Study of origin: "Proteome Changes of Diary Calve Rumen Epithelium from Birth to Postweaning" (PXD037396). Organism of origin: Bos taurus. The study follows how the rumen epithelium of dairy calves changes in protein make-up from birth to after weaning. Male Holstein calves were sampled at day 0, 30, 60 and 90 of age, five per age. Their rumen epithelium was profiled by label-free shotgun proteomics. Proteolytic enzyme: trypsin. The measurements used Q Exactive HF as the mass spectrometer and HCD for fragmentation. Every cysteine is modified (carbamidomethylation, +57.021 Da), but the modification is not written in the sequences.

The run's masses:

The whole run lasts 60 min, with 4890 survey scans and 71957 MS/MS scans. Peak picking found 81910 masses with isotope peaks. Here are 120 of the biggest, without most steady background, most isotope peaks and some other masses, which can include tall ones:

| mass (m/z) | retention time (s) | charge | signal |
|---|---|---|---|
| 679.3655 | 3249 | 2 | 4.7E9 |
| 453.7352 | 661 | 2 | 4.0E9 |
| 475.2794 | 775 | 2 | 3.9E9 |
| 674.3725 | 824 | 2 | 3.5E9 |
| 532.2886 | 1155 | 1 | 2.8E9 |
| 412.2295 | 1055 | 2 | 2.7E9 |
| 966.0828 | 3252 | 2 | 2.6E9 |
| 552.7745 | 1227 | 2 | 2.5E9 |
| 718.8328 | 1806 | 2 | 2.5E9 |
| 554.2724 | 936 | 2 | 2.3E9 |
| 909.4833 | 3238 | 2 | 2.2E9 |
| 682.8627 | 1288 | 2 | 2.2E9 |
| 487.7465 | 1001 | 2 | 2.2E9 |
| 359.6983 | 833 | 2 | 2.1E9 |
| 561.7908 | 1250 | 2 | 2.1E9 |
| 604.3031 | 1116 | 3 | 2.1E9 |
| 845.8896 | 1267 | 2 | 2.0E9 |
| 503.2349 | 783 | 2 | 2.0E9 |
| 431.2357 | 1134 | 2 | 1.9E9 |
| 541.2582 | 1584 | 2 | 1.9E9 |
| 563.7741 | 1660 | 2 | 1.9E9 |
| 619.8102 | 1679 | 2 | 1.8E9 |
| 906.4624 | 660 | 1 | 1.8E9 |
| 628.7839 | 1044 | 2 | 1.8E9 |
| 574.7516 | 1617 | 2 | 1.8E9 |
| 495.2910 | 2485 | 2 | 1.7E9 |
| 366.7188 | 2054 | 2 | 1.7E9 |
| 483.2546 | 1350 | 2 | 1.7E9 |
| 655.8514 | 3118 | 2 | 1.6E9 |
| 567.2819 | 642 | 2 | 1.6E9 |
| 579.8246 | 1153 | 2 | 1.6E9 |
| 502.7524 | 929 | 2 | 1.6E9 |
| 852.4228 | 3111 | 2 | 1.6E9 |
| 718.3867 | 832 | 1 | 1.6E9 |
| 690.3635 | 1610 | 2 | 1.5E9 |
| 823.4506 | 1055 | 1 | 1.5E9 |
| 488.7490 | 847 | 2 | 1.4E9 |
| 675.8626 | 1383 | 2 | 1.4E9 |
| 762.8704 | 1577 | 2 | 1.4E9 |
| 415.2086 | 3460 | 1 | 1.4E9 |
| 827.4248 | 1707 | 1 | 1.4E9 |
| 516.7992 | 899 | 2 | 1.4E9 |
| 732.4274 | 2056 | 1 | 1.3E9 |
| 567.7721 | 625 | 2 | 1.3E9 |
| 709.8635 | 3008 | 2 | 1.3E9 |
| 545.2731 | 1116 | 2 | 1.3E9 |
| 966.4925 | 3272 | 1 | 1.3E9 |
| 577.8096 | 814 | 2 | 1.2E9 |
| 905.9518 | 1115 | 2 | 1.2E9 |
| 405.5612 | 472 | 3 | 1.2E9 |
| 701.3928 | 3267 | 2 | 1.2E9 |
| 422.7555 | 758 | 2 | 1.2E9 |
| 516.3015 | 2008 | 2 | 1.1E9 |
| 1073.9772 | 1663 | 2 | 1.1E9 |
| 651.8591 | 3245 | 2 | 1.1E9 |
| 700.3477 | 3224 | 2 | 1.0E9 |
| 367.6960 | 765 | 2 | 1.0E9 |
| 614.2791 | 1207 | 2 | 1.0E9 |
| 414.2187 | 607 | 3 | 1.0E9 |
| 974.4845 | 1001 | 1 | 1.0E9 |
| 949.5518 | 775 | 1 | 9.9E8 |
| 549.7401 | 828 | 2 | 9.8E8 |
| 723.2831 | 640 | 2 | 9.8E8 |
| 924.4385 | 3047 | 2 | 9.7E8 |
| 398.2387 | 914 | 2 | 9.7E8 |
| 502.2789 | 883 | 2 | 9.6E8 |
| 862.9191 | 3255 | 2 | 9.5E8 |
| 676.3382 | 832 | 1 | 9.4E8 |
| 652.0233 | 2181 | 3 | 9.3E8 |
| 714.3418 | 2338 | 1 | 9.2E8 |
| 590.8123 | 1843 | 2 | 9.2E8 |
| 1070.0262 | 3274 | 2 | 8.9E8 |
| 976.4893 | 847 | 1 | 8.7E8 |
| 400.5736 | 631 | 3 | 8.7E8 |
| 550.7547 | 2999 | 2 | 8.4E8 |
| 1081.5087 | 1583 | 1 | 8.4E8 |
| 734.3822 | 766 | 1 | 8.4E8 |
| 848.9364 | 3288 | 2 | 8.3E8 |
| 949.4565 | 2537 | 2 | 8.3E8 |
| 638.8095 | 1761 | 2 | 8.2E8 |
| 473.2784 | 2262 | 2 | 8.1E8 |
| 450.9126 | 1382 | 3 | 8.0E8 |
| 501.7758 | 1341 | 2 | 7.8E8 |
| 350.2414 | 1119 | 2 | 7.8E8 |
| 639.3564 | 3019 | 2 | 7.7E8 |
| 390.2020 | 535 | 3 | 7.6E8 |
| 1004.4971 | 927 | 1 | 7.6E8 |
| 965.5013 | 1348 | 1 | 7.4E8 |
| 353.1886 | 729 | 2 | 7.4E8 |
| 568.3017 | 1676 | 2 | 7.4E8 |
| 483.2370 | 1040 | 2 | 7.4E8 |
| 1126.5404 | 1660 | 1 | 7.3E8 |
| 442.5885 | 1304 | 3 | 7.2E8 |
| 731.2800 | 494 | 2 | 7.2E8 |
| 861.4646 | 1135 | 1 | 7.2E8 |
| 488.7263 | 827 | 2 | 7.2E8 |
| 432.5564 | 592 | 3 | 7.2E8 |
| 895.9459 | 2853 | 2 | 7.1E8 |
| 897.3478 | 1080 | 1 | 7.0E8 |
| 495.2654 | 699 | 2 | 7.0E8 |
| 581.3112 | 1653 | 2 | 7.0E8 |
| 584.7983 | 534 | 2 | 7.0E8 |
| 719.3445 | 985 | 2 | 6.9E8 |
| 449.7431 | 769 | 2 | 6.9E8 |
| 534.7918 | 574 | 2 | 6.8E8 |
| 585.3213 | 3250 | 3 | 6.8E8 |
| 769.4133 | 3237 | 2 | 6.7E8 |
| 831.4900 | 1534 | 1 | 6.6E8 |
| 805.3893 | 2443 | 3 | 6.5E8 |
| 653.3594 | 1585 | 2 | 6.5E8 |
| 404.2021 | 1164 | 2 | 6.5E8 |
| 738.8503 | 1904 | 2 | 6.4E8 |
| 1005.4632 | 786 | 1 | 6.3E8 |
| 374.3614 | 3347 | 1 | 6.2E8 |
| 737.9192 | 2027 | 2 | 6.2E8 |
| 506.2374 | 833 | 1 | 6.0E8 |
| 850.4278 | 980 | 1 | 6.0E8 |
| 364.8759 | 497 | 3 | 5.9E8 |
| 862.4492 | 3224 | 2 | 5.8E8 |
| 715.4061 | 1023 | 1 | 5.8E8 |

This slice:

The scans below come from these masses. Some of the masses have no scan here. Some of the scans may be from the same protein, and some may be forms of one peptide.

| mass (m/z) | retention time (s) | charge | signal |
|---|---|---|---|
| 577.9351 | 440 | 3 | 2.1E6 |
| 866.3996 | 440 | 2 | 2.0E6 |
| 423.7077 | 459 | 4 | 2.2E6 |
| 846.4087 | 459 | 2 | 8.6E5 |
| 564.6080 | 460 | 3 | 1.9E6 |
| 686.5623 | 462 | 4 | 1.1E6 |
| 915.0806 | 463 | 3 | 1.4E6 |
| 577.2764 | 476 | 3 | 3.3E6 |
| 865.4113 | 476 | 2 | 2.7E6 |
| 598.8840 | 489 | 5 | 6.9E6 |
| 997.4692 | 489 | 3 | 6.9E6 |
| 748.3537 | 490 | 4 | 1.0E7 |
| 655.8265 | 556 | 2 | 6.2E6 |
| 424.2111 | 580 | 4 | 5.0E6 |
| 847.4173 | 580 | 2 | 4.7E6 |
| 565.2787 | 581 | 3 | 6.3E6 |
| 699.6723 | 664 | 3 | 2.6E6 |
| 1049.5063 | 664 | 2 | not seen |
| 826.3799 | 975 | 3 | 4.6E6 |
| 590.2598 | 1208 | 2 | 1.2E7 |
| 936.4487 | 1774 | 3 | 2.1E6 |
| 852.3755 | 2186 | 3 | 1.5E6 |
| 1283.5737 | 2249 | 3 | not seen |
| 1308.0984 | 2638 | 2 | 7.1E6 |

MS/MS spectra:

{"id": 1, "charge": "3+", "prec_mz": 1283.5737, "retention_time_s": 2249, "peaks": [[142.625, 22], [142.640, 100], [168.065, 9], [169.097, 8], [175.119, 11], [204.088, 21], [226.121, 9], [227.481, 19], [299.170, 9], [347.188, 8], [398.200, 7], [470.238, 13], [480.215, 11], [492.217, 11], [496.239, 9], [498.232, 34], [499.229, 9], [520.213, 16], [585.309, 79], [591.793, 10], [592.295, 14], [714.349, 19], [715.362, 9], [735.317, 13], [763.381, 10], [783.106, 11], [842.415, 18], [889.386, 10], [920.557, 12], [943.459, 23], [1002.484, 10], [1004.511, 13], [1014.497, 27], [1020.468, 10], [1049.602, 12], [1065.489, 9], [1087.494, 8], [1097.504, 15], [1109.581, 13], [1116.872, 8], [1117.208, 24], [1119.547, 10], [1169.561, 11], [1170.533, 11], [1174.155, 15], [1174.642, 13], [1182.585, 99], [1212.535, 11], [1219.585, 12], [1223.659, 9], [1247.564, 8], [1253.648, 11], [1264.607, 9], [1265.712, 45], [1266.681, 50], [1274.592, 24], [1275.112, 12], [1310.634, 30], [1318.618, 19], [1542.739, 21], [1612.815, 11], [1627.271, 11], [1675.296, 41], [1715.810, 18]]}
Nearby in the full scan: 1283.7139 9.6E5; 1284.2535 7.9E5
Peaks accounted for: y1 at 175.119, y6 at 585.309, y7 at 714.349, y8 at 842.415, y9 at 943.459, y10 at 1014.497, y12 at 1182.585, y12^2+ at 591.793, y14 at 1310.634, b3 at 299.170, b9 at 1020.468, y10-NH3^2+ at 499.229, b8-H2O at 889.386, b9-H2O at 1002.484, y12^2+ isotope at 592.295
Ranked matches:
1. VAQACFETLSEGPEGVCGSQESGRGAPAATQEPGAGQR as its M+2 isotope (55%)
2. VAQACFETLSEGPEGVCGSQ(deam)ESGRGAPAATQEPGAGQR as its M+1 isotope (35%)
Deamidation and a 13C precursor both add about 1 Da.
Protein: Cornulin (CRNN, A0A3Q1M0A1)

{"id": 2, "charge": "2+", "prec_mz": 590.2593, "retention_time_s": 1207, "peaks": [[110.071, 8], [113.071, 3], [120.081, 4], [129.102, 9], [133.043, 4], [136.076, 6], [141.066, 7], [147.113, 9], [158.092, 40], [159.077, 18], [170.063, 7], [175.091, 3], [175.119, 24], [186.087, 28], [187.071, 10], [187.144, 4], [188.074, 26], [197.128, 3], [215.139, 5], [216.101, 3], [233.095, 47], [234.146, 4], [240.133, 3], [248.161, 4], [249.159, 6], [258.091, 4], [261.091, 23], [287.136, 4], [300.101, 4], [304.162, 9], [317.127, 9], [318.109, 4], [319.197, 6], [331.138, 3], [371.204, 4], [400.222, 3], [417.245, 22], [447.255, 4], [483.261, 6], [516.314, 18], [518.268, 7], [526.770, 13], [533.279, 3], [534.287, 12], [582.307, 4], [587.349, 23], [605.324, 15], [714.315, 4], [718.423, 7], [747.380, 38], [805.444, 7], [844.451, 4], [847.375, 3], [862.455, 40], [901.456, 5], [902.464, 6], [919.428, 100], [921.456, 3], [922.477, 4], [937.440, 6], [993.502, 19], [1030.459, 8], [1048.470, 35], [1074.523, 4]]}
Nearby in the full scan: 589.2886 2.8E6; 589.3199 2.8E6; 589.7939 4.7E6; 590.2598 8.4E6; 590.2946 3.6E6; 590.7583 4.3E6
Peaks accounted for: y1 at 175.119, y2 at 304.162, y3 at 417.245, y4 at 516.314, y5 at 587.349, y6 at 747.380, y8 at 919.428, y9 at 1048.470, b2 at 261.091, b3 at 318.109, y1-NH3 at 158.092, y2-NH3 at 287.136, y3-NH3 at 400.222, y9-H2O at 1030.459, b3-H2O at 300.101, a2 at 233.095, int. EG-CO at 159.077, int. EG at 187.071, Imm-C(cam) at 133.043
Ranked matches:
1. MEGDCAVLER (99%)
Protein: Cornulin (CRNN, A0A3Q1M0A1)

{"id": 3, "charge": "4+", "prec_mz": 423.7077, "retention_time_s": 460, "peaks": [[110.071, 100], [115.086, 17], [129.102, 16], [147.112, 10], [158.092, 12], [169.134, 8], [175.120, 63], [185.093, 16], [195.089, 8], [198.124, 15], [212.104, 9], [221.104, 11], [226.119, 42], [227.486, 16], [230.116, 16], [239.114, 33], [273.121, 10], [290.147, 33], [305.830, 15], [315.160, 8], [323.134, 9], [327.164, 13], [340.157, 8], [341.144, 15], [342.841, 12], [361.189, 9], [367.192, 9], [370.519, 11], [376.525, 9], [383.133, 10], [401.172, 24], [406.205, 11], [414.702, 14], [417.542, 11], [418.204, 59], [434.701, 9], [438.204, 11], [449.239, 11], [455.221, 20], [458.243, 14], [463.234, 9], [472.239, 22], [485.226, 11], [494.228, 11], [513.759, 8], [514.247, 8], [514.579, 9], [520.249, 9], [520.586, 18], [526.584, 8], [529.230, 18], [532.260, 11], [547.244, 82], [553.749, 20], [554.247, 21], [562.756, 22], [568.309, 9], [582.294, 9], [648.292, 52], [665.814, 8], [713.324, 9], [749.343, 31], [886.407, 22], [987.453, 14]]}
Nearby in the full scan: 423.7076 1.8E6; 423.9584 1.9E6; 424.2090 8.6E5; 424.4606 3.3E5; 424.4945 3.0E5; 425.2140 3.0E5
Peaks accounted for: y1 at 175.120, y2 at 290.147, y3 at 418.204, y4 at 547.244, y5 at 648.292, y6 at 749.343, y7 at 886.407, y8 at 987.453, y8^2+ at 494.228, y9^2+ at 562.756, y13^3+ at 532.260, b2 at 226.119, b3 at 327.164, b4 at 455.221, b5 at 568.309, b8^2+ at 472.239, b8^3+ at 315.160, y1-NH3 at 158.092, y2-NH3 at 273.121, y3-NH3 at 401.172, y4-H2O at 529.230, y7-H2O^2+ at 434.701, y8-H2O^2+ at 485.226, y9-H2O^2+ at 553.749, y9-NH3^2+ at 554.247, b4-NH3 at 438.204, b8-H2O^2+ at 463.234, b9-H2O^2+ at 513.759, b9-NH3^2+ at 514.247, a2 at 198.124, int. QT-H2O at 212.104, int. HT-H2O at 221.104, int. QT at 230.116, int. HT at 239.114, Imm-H at 110.071
Ranked matches:
1. PQTQIHTHTTEQDR (99%)
Protein: Cornulin (CRNN, A0A3Q1M0A1)

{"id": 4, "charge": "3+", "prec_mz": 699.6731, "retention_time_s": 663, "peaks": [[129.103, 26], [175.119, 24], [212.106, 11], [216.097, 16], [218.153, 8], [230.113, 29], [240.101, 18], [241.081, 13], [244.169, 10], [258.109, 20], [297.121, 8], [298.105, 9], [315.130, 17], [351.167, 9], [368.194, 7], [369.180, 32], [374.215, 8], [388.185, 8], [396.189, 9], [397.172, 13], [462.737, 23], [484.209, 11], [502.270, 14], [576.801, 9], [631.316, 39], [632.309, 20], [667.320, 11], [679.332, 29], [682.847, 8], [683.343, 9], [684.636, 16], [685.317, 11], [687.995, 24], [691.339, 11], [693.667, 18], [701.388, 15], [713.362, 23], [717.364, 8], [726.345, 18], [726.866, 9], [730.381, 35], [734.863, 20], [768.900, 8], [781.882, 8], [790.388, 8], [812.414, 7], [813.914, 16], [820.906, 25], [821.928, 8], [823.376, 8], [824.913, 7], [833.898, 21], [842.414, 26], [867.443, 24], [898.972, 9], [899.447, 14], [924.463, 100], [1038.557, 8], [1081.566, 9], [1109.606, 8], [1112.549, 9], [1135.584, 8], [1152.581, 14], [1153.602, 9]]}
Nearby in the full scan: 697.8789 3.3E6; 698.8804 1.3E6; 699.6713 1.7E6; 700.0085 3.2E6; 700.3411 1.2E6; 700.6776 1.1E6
Peaks accounted for: y1 at 175.119, y3 at 374.215, y4 at 502.270, y5 at 631.316, y6 at 730.381, y7 at 867.443, y8 at 924.463, y8^2+ at 462.737, y9 at 1081.566, y10 at 1152.581, y10^2+ at 576.801, y12^2+ at 691.339, y13^2+ at 734.863, y15^2+ at 842.414, b2 at 258.109, b3 at 315.130, y6-NH3 at 713.362, y11-NH3^2+ at 632.309, y12-NH3^2+ at 682.847, y13-NH3^2+ at 726.345, y14-NH3^2+ at 790.388, y15-NH3^2+ at 833.898, b2-H2O at 240.101, b2-NH3 at 241.081, b3-H2O at 297.121, b3-NH3 at 298.105, b4-H2O at 396.189, b4-NH3 at 397.172, b5-NH3 at 484.209, a2 at 230.113, prec-H2O^3+ at 693.667, int. SQ at 216.097, int. STQA at 388.185, y12-NH3^2+ isotope at 683.343
Ranked matches:
1. QEGVSQSTQAR(cit)GHVEQAQR (90%)
Protein: Cornulin (CRNN, A0A3Q1M0A1)

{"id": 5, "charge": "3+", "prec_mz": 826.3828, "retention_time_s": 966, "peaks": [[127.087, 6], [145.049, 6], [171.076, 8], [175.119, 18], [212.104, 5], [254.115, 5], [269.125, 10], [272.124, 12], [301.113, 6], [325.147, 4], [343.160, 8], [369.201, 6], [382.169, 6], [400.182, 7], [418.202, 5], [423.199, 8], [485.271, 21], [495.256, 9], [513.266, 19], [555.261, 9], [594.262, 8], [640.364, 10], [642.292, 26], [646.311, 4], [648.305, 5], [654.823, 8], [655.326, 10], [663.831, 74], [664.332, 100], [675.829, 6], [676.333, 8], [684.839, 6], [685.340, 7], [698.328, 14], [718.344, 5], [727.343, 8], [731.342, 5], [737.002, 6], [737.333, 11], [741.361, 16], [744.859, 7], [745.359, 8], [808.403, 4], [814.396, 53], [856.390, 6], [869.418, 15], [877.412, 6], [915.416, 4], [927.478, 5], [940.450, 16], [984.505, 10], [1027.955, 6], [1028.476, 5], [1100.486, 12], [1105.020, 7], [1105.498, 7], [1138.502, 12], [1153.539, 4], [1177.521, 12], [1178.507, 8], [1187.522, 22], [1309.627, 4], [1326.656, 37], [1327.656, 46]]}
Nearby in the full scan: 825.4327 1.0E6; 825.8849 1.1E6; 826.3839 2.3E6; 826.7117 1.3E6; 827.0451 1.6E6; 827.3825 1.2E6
Peaks accounted for: y1 at 175.119, y3 at 418.202, y4 at 555.261, y5 at 642.292, y6 at 741.361, y7 at 869.418, y8 at 940.450, y9 at 1100.486, y10 at 1187.522, y10^2+ at 594.262, y16^2+ at 915.416, y18^2+ at 1027.955, y20^2+ at 1105.020, b3 at 212.104, b4 at 269.125, b6 at 423.199, b8 at 648.305, b10 at 877.412, b13 at 1177.521, b9-H2O at 731.342, a2 at 127.087, int. GQD at 301.113
Ranked matches:
1. GPGGPGPQTQGQDISCAQVSHQDR (99%)
Protein: Cornulin (CRNN, A0A3Q1M0A1)

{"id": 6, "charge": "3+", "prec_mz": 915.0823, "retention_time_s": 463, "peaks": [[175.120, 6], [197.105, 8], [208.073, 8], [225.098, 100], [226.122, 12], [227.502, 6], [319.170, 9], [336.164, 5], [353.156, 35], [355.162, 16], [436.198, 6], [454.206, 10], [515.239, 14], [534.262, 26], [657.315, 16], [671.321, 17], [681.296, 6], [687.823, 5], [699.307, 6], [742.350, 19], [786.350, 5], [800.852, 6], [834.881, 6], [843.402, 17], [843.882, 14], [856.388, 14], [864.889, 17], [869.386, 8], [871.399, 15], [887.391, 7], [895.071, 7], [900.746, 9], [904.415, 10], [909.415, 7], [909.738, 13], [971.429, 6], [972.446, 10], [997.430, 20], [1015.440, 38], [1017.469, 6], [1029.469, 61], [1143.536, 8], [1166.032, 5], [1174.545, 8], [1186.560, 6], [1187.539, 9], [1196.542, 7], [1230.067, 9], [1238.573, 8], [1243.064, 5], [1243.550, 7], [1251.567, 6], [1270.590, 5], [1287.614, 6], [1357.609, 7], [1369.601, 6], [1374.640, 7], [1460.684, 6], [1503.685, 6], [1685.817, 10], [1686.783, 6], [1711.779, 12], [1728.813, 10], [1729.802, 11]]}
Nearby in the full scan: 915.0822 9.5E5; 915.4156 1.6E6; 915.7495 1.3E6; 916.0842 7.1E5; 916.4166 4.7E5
Peaks accounted for: y1 at 175.120, y3 at 319.170, y5 at 534.262, y6 at 671.321, y6^2+ at 336.164, y7 at 742.350, y8 at 871.399, y8^2+ at 436.198, y9 at 972.446, y10 at 1029.469, y10^2+ at 515.239, y11 at 1186.560, y12 at 1287.614, y13 at 1374.640, y13^2+ at 687.823, y14 at 1503.685, y16 at 1728.813, y16^2+ at 864.889, b2 at 225.098, b3 at 353.156, b4 at 454.206, b7 at 699.307, b8 at 786.350, b9 at 887.391, b10 at 1015.440, b13 at 1369.601, y12-NH3 at 1270.590, y13-NH3 at 1357.609, y16-NH3 at 1711.779, y16-NH3^2+ at 856.388, y23-NH3^2+ at 1187.539, y24-NH3^2+ at 1251.567, b7-H2O at 681.296, b9-H2O at 869.386, b10-H2O at 997.430, a2 at 197.105, prec-NH3^3+ at 909.415, int. PQE at 355.162
Ranked matches:
1. SHQTGSTSTQPQESTR(cit)GTEAHSQSGR (90%)
Protein: Cornulin (CRNN, A0A3Q1M0A1)

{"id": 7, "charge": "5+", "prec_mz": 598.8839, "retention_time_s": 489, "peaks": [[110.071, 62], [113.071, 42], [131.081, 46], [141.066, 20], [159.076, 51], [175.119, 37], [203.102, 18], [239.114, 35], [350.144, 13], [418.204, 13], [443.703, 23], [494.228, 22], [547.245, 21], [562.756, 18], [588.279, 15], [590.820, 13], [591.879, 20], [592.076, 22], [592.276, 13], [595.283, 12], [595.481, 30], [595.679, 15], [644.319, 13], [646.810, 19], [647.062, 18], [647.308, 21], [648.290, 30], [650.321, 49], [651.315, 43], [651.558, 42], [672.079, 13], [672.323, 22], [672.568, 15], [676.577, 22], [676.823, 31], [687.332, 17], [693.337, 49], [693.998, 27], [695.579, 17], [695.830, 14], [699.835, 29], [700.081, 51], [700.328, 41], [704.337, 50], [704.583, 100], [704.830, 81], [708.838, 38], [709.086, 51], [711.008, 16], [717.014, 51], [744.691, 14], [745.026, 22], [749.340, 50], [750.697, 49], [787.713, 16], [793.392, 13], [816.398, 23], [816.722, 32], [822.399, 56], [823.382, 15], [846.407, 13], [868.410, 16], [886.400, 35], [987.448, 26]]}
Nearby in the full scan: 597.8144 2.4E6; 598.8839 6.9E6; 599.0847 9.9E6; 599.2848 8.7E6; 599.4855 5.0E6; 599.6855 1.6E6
Relative to scan 3, the neutral mass is about 1298.58 Da heavier. Recurring here: that scan's y3, y4, y5, y6, y7, y8, y8^2+ and y9^2+.
Peaks accounted for: y1 at 175.119, y3 at 418.204, y4 at 547.245, y5 at 648.290, y6 at 749.340, y7 at 886.400, y7^2+ at 443.703, y8 at 987.448, y8^2+ at 494.228, y9^2+ at 562.756, y14^2+ at 846.407, y16^3+ at 650.321, y17^3+ at 693.337, y18^3+ at 717.014, y19^3+ at 750.697, y20^3+ at 793.392, y21^3+ at 822.399, b2 at 159.076, b2-H2O at 141.066, b16-H2O^2+ at 868.410, a2 at 131.081, prec-H2O^5+ at 595.283, prec-NH3^5+ at 595.481, int. TT at 203.102, int. TH at 239.114, Imm-H at 110.071, prec-NH3^5+ isotope at 595.679
Ranked matches:
1. GTETHSQTAETRPQTQIHTHTTEQDR (99%)
Protein: Cornulin (CRNN, A0A3Q1M0A1)

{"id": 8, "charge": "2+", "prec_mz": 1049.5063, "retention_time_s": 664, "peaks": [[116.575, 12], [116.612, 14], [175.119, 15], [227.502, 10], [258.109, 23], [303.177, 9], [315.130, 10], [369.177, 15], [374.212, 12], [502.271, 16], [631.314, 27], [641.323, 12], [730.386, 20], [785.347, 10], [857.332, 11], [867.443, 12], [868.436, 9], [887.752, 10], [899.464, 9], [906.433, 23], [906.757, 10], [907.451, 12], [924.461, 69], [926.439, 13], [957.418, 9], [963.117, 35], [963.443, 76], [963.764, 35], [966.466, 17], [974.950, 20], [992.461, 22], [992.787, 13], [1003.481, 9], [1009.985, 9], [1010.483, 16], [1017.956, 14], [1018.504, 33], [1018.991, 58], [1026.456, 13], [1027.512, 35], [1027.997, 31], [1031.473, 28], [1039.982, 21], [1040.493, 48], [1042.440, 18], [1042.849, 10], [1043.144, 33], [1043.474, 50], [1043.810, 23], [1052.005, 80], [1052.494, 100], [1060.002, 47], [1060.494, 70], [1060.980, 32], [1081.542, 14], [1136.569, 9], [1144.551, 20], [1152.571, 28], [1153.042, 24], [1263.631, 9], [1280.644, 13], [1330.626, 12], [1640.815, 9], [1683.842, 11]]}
Peaks accounted for: y1 at 175.119, y2 at 303.177, y3 at 374.212, y4 at 502.271, y5 at 631.314, y6 at 730.386, y7 at 867.443, y8 at 924.461, y11 at 1280.644, b2 at 258.109, b3 at 315.130, y11-NH3 at 1263.631, prec-NH3^2+ at 1040.493
Ranked matches:
1. QEGVSQSTQ(deam)ARGHVEQAQR as its M+1 isotope (80%)
2. QEGVSQ(deam)STQARGHVEQAQR as its M+1 isotope (10%)
Protein: Cornulin (CRNN, A0A3Q1M0A1)

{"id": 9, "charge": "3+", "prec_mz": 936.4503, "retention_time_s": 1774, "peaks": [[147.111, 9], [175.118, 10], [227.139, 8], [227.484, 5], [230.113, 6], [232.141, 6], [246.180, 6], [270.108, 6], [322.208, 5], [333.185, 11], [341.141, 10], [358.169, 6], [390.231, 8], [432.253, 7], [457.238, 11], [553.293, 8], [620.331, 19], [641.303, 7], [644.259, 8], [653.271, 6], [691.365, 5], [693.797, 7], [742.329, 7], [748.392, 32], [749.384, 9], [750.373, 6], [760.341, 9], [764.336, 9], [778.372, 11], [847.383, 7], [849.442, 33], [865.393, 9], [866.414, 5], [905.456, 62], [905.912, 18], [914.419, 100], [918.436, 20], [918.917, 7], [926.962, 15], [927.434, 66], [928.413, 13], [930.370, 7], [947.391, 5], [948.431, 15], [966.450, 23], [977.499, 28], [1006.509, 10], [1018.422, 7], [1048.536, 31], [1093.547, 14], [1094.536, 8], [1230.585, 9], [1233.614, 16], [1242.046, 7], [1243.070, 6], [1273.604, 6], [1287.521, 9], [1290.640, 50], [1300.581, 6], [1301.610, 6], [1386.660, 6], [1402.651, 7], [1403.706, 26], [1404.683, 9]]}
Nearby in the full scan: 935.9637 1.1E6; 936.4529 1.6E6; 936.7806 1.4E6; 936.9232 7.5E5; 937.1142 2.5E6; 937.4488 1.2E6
Peaks accounted for: y1 at 175.118, y2 at 232.141, y3 at 333.185, y4 at 432.253, y6 at 620.331, y7 at 691.365, y8 at 748.392, y9 at 849.442, y10 at 977.499, y11 at 1048.536, y13 at 1233.614, y14 at 1290.640, y15 at 1403.706, b2 at 230.113, b3 at 358.169, b4 at 457.238, b8 at 947.391, b9 at 1018.422, y14-NH3 at 1273.604, b3-NH3 at 341.141, b8-NH3 at 930.370, b12-H2O at 1287.521
Ranked matches:
1. QTQVSNCEAGETVLGGQAQTGASTVTGR (99%)
Protein: Cornulin (CRNN, A0A3Q1M0A1)

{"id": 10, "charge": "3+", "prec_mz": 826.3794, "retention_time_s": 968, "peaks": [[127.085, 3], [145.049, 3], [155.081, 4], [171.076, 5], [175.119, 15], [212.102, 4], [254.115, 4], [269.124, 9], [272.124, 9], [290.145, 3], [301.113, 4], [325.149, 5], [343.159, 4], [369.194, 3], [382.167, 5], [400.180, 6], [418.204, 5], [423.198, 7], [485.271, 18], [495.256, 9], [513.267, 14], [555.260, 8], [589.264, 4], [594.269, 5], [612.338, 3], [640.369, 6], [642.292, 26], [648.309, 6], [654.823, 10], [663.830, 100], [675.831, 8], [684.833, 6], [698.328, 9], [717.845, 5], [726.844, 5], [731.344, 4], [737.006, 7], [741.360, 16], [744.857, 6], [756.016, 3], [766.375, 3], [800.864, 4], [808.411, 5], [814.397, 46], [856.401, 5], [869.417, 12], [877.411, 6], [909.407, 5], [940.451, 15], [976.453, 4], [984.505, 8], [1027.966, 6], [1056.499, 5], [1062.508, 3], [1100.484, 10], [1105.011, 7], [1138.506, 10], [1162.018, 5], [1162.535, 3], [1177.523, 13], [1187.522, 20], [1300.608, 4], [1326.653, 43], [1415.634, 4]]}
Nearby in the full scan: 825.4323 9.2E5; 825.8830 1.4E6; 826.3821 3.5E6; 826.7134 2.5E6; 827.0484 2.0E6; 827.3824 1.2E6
The same precursor as scan 5 and at about the same time. Shared peaks include scan 5's y6, y7, y8, y9, y10, y10^2+, y18^2+ and y20^2+.
Peaks accounted for: y1 at 175.119, y2 at 290.145, y3 at 418.204, y4 at 555.260, y5 at 642.292, y6 at 741.360, y7 at 869.417, y8 at 940.451, y9 at 1100.484, y10 at 1187.522, y10^2+ at 594.269, y11 at 1300.608, y12 at 1415.634, y14^2+ at 800.864, y18^2+ at 1027.966, y20^2+ at 1105.011, y21^3+ at 756.016, y22^2+ at 1162.018, b2 at 155.081, b3 at 212.102, b4 at 269.124, b6 at 423.198, b8 at 648.309, b10 at 877.411, b12 at 1062.508, b13 at 1177.523, b9-H2O at 731.344, a2 at 127.085, int. GQD at 301.113
Ranked matches:
1. GPGGPGPQTQGQDISCAQVSHQDR (99%)
Protein: Cornulin (CRNN, A0A3Q1M0A1)

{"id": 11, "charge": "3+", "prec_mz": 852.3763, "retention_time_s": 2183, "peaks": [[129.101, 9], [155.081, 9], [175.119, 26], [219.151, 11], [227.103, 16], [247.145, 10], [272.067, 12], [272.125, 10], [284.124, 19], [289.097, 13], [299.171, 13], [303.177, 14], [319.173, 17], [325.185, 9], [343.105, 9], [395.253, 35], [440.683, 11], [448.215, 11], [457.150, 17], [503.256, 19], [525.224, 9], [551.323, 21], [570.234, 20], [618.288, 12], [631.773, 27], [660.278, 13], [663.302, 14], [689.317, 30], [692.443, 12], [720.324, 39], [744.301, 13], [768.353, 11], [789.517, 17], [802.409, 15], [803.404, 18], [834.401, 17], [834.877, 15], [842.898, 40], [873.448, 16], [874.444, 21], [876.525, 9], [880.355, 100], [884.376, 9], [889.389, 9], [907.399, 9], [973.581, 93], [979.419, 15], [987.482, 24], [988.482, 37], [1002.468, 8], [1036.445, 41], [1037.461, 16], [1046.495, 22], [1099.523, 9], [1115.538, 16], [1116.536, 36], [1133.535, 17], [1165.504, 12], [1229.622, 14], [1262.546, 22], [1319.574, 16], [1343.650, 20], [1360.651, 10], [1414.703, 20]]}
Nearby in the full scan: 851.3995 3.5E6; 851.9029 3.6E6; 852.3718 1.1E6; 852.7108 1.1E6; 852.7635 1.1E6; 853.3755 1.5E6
Peaks accounted for: y1 at 175.119, y3 at 319.173, y4 at 448.215, y6 at 663.302, y7 at 720.324, y8 at 880.355, y8^2+ at 440.683, y9 at 979.419, y10 at 1036.445, y11 at 1165.504, y12 at 1262.546, y12^2+ at 631.773, y13 at 1319.574, y13^2+ at 660.278, b3 at 299.171, b8 at 907.399, b8-H2O at 889.389, b9-H2O at 1002.468, int. EGP at 284.124
Ranked matches:
1. VAQACFETLSEGPEGVCGSQESGR (99%)
Protein: Cornulin (CRNN, A0A3Q1M0A1)

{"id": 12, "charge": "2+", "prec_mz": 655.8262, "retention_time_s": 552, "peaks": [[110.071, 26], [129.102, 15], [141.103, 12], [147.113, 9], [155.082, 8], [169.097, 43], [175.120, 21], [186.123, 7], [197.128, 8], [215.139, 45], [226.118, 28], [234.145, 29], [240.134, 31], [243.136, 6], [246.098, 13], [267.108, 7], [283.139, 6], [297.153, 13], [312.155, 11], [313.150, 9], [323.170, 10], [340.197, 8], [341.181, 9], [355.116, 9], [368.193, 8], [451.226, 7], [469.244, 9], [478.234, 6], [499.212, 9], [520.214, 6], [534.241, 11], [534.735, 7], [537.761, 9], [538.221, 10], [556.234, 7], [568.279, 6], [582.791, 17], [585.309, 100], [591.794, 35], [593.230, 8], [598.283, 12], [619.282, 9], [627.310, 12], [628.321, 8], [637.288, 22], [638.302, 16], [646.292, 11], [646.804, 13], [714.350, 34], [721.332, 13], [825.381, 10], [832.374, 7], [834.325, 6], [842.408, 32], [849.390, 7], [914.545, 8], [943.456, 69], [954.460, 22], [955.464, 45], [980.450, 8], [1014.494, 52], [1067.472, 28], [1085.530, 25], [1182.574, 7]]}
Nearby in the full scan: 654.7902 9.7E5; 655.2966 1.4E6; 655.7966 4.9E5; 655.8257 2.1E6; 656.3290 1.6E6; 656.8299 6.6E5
Peaks accounted for: y1 at 175.120, y6 at 585.309, y7 at 714.350, y8 at 842.408, y9 at 943.456, y10 at 1014.494, y11 at 1085.530, y12 at 1182.574, y12^2+ at 591.794, y13^2+ at 627.310, b3 at 226.118, b4 at 297.153, b5 at 368.193, b6 at 469.244, y6-NH3 at 568.279, y8-NH3 at 825.381, y12-H2O^2+ at 582.791, b6-H2O at 451.226, a5 at 340.197, int. AP-CO at 141.103, int. PG at 155.082, int. AP at 169.097, int. APA at 240.134, int. PGAG at 283.139, int. PAAT at 341.181, int. PAATQE at 598.283
Ranked matches:
1. GAPAATQEPGAGQR (99%)
Protein: Cornulin (CRNN, A0A3Q1M0A1)

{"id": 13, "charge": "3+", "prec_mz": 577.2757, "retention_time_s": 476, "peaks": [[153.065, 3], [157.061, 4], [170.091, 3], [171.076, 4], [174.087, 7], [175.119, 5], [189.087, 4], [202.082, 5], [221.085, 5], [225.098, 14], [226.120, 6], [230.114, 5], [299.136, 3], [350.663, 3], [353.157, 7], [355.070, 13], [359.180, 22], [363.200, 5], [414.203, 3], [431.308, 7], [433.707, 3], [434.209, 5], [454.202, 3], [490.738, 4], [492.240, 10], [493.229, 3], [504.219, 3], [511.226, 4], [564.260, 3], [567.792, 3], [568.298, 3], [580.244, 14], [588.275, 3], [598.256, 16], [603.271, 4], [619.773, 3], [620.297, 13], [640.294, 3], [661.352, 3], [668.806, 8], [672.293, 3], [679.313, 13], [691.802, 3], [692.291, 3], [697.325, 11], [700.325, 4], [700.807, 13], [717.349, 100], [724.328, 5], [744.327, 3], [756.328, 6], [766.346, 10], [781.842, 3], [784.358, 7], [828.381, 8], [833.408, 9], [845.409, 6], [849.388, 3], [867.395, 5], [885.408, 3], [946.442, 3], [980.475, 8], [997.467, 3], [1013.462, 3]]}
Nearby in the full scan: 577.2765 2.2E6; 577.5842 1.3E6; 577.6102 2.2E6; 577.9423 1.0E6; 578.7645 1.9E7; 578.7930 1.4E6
Peaks accounted for: y1 at 175.119, y3 at 363.200, y4 at 492.240, y5 at 620.297, y6 at 717.349, y6^2+ at 359.180, y7 at 845.409, b2 at 225.098, b3 at 353.157, b4 at 454.202, b5 at 511.226, b6 at 598.256, b7 at 697.325, b8 at 784.358, b9 at 885.408, b10 at 1013.462, y5-NH3 at 603.271, y6-NH3 at 700.325, y6-NH3^2+ at 350.663, y7-NH3 at 828.381, y7-H2O^2+ at 414.203, b6-H2O at 580.244, b7-H2O at 679.313, b8-H2O at 766.346, b9-H2O at 867.395, int. ST-H2O at 171.076, int. ST at 189.087, int. QP at 226.120, int. QT at 230.114
Ranked matches:
1. SHQTGSVSTQPQESTR (99%)
Protein: Cornulin (CRNN, A0A3Q1M0A1)

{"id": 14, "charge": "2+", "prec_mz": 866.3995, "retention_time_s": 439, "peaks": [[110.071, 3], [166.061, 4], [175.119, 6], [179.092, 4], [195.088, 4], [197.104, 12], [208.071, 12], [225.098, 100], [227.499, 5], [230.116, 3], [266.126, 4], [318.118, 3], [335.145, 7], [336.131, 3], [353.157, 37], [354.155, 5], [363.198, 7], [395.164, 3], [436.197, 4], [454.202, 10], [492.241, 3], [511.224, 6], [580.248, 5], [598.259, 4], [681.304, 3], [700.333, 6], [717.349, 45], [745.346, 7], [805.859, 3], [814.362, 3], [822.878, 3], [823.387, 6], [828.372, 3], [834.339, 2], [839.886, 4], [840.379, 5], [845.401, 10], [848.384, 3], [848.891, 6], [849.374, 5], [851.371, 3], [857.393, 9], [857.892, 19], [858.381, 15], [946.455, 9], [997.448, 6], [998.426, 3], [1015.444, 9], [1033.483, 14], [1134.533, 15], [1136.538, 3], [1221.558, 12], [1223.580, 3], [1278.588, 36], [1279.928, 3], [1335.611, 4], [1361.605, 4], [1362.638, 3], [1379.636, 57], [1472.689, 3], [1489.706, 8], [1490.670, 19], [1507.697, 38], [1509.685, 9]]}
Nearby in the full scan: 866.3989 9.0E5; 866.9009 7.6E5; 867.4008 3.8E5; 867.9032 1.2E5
Compared with scan 6, this peptide measures about 1011.44 Da lighter. The peaks in common include that scan's b2, b3, b4, b10 and y1. Moved by the same mass: scan 6's y13 to 363.198 (y3 here), y14 to 492.241 (y4 here).
Peaks accounted for: y1 at 175.119, y3 at 363.198, y4 at 492.241, y6 at 717.349, y7 at 845.401, y8 at 946.455, y9 at 1033.483, y10 at 1134.533, y11 at 1221.558, y12 at 1278.588, y13 at 1379.636, y14 at 1507.697, y15^2+ at 822.878, b2 at 225.098, b3 at 353.157, b4 at 454.202, b5 at 511.224, b6 at 598.259, b10 at 1015.444, y6-NH3 at 700.333, y7-NH3 at 828.372, y13-H2O at 1361.605, y14-H2O at 1489.706, y14-NH3 at 1490.670, y14-H2O^2+ at 745.346, y15-NH3^2+ at 814.362, b3-H2O at 335.145, b3-NH3 at 336.131, b4-H2O at 436.197, b6-H2O at 580.248, b7-H2O at 681.304, b10-NH3 at 998.426, a2 at 197.104, prec-H2O^2+ at 857.393, prec-NH3^2+ at 857.892, int. HQ at 266.126, Imm-H at 110.071
Ranked matches:
1. SHQTGSTSTQPQESTR (99%)
Protein: Cornulin (CRNN, A0A3Q1M0A1)

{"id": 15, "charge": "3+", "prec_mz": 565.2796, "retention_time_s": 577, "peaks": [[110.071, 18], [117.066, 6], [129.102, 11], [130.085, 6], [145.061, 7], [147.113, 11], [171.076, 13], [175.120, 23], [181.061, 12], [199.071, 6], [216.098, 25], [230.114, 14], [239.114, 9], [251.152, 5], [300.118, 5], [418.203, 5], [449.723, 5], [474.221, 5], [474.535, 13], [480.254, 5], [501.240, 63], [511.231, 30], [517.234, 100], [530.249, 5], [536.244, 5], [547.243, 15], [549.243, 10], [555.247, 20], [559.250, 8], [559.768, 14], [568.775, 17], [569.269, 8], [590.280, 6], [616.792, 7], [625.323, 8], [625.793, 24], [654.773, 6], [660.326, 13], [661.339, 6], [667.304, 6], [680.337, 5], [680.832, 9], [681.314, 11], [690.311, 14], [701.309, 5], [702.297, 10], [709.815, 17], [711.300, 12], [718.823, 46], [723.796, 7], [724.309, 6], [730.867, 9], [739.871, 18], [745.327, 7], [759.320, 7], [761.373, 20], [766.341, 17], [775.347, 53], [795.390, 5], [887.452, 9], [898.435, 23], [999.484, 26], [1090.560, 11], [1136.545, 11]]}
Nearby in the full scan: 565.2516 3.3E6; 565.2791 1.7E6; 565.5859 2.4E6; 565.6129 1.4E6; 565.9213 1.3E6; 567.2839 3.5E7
Peaks accounted for: y1 at 175.120, y3 at 418.203, y4 at 547.243, y5 at 660.326, y6 at 761.373, y7 at 898.435, y7^2+ at 449.723, y8 at 999.484, y9 at 1136.545, y9^2+ at 568.775, y10^2+ at 625.323, y12^2+ at 739.871, b2 at 216.098, y9-H2O^2+ at 559.768, y11-H2O^2+ at 680.337, y11-NH3^2+ at 680.832, y12-H2O^2+ at 730.867, y13-NH3^2+ at 795.390, b2-NH3 at 199.071, b3-NH3 at 300.118, int. TQIH at 480.254, Imm-H at 110.071
Ranked matches:
1. SQTQIHTHTLEQDR (99%)
Protein: Cornulin (CRNN, A0A3Q1M0A1)

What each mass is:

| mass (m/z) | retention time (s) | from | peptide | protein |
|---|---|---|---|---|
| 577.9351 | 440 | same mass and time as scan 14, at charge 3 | SHQTGSTSTQPQESTR | CRNN |
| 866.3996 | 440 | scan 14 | SHQTGSTSTQPQESTR | CRNN |
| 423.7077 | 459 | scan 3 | PQTQIHTHTTEQDR | CRNN |
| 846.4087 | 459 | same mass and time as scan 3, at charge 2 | PQTQIHTHTTEQDR | CRNN |
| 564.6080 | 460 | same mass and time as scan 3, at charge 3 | PQTQIHTHTTEQDR | CRNN |
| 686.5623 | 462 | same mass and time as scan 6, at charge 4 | SHQTGSTSTQPQESTR(cit)GTEAHSQSGR | CRNN |
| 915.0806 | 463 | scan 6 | SHQTGSTSTQPQESTR(cit)GTEAHSQSGR | CRNN |
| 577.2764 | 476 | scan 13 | SHQTGSVSTQPQESTR | CRNN |
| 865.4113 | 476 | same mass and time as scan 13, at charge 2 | SHQTGSVSTQPQESTR | CRNN |
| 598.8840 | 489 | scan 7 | GTETHSQTAETRPQTQIHTHTTEQDR | CRNN |
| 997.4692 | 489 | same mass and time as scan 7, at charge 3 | GTETHSQTAETRPQTQIHTHTTEQDR | CRNN |
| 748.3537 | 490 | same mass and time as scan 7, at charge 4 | GTETHSQTAETRPQTQIHTHTTEQDR | CRNN |
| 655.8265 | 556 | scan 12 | GAPAATQEPGAGQR | CRNN |
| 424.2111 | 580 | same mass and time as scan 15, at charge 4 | SQTQIHTHTLEQDR | CRNN |
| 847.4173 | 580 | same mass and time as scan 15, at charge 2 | SQTQIHTHTLEQDR | CRNN |
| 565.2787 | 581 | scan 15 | SQTQIHTHTLEQDR | CRNN |
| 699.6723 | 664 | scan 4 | QEGVSQSTQAR(cit)GHVEQAQR | CRNN |
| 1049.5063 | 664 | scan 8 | QEGVSQSTQ(deam)ARGHVEQAQR as its M+1 isotope (uncertain) | CRNN |
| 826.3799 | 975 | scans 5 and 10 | GPGGPGPQTQGQDISCAQVSHQDR | CRNN |
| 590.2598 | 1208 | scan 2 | MEGDCAVLER | CRNN |
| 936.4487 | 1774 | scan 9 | QTQVSNCEAGETVLGGQAQTGASTVTGR | CRNN |
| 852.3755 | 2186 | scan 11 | VAQACFETLSEGPEGVCGSQESGR | CRNN |
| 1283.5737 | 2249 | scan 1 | VAQACFETLSEGPEGVCGSQESGRGAPAATQEPGAGQR as its M+2 isotope (uncertain) | CRNN |
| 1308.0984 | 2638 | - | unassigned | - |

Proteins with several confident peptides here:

- Scans 1, 2, 3, 4, 5, 6, 7, 8, 9, 10, 11, 12, 13, 14 and 15: 13 peptides of Cornulin (CRNN, A0A3Q1M0A1). These scans cover residues 21-30, 81-118, 146-169, 176-194, 263-288, 397-412, 495-534, 658-673 and 733-760 of its 841 residues.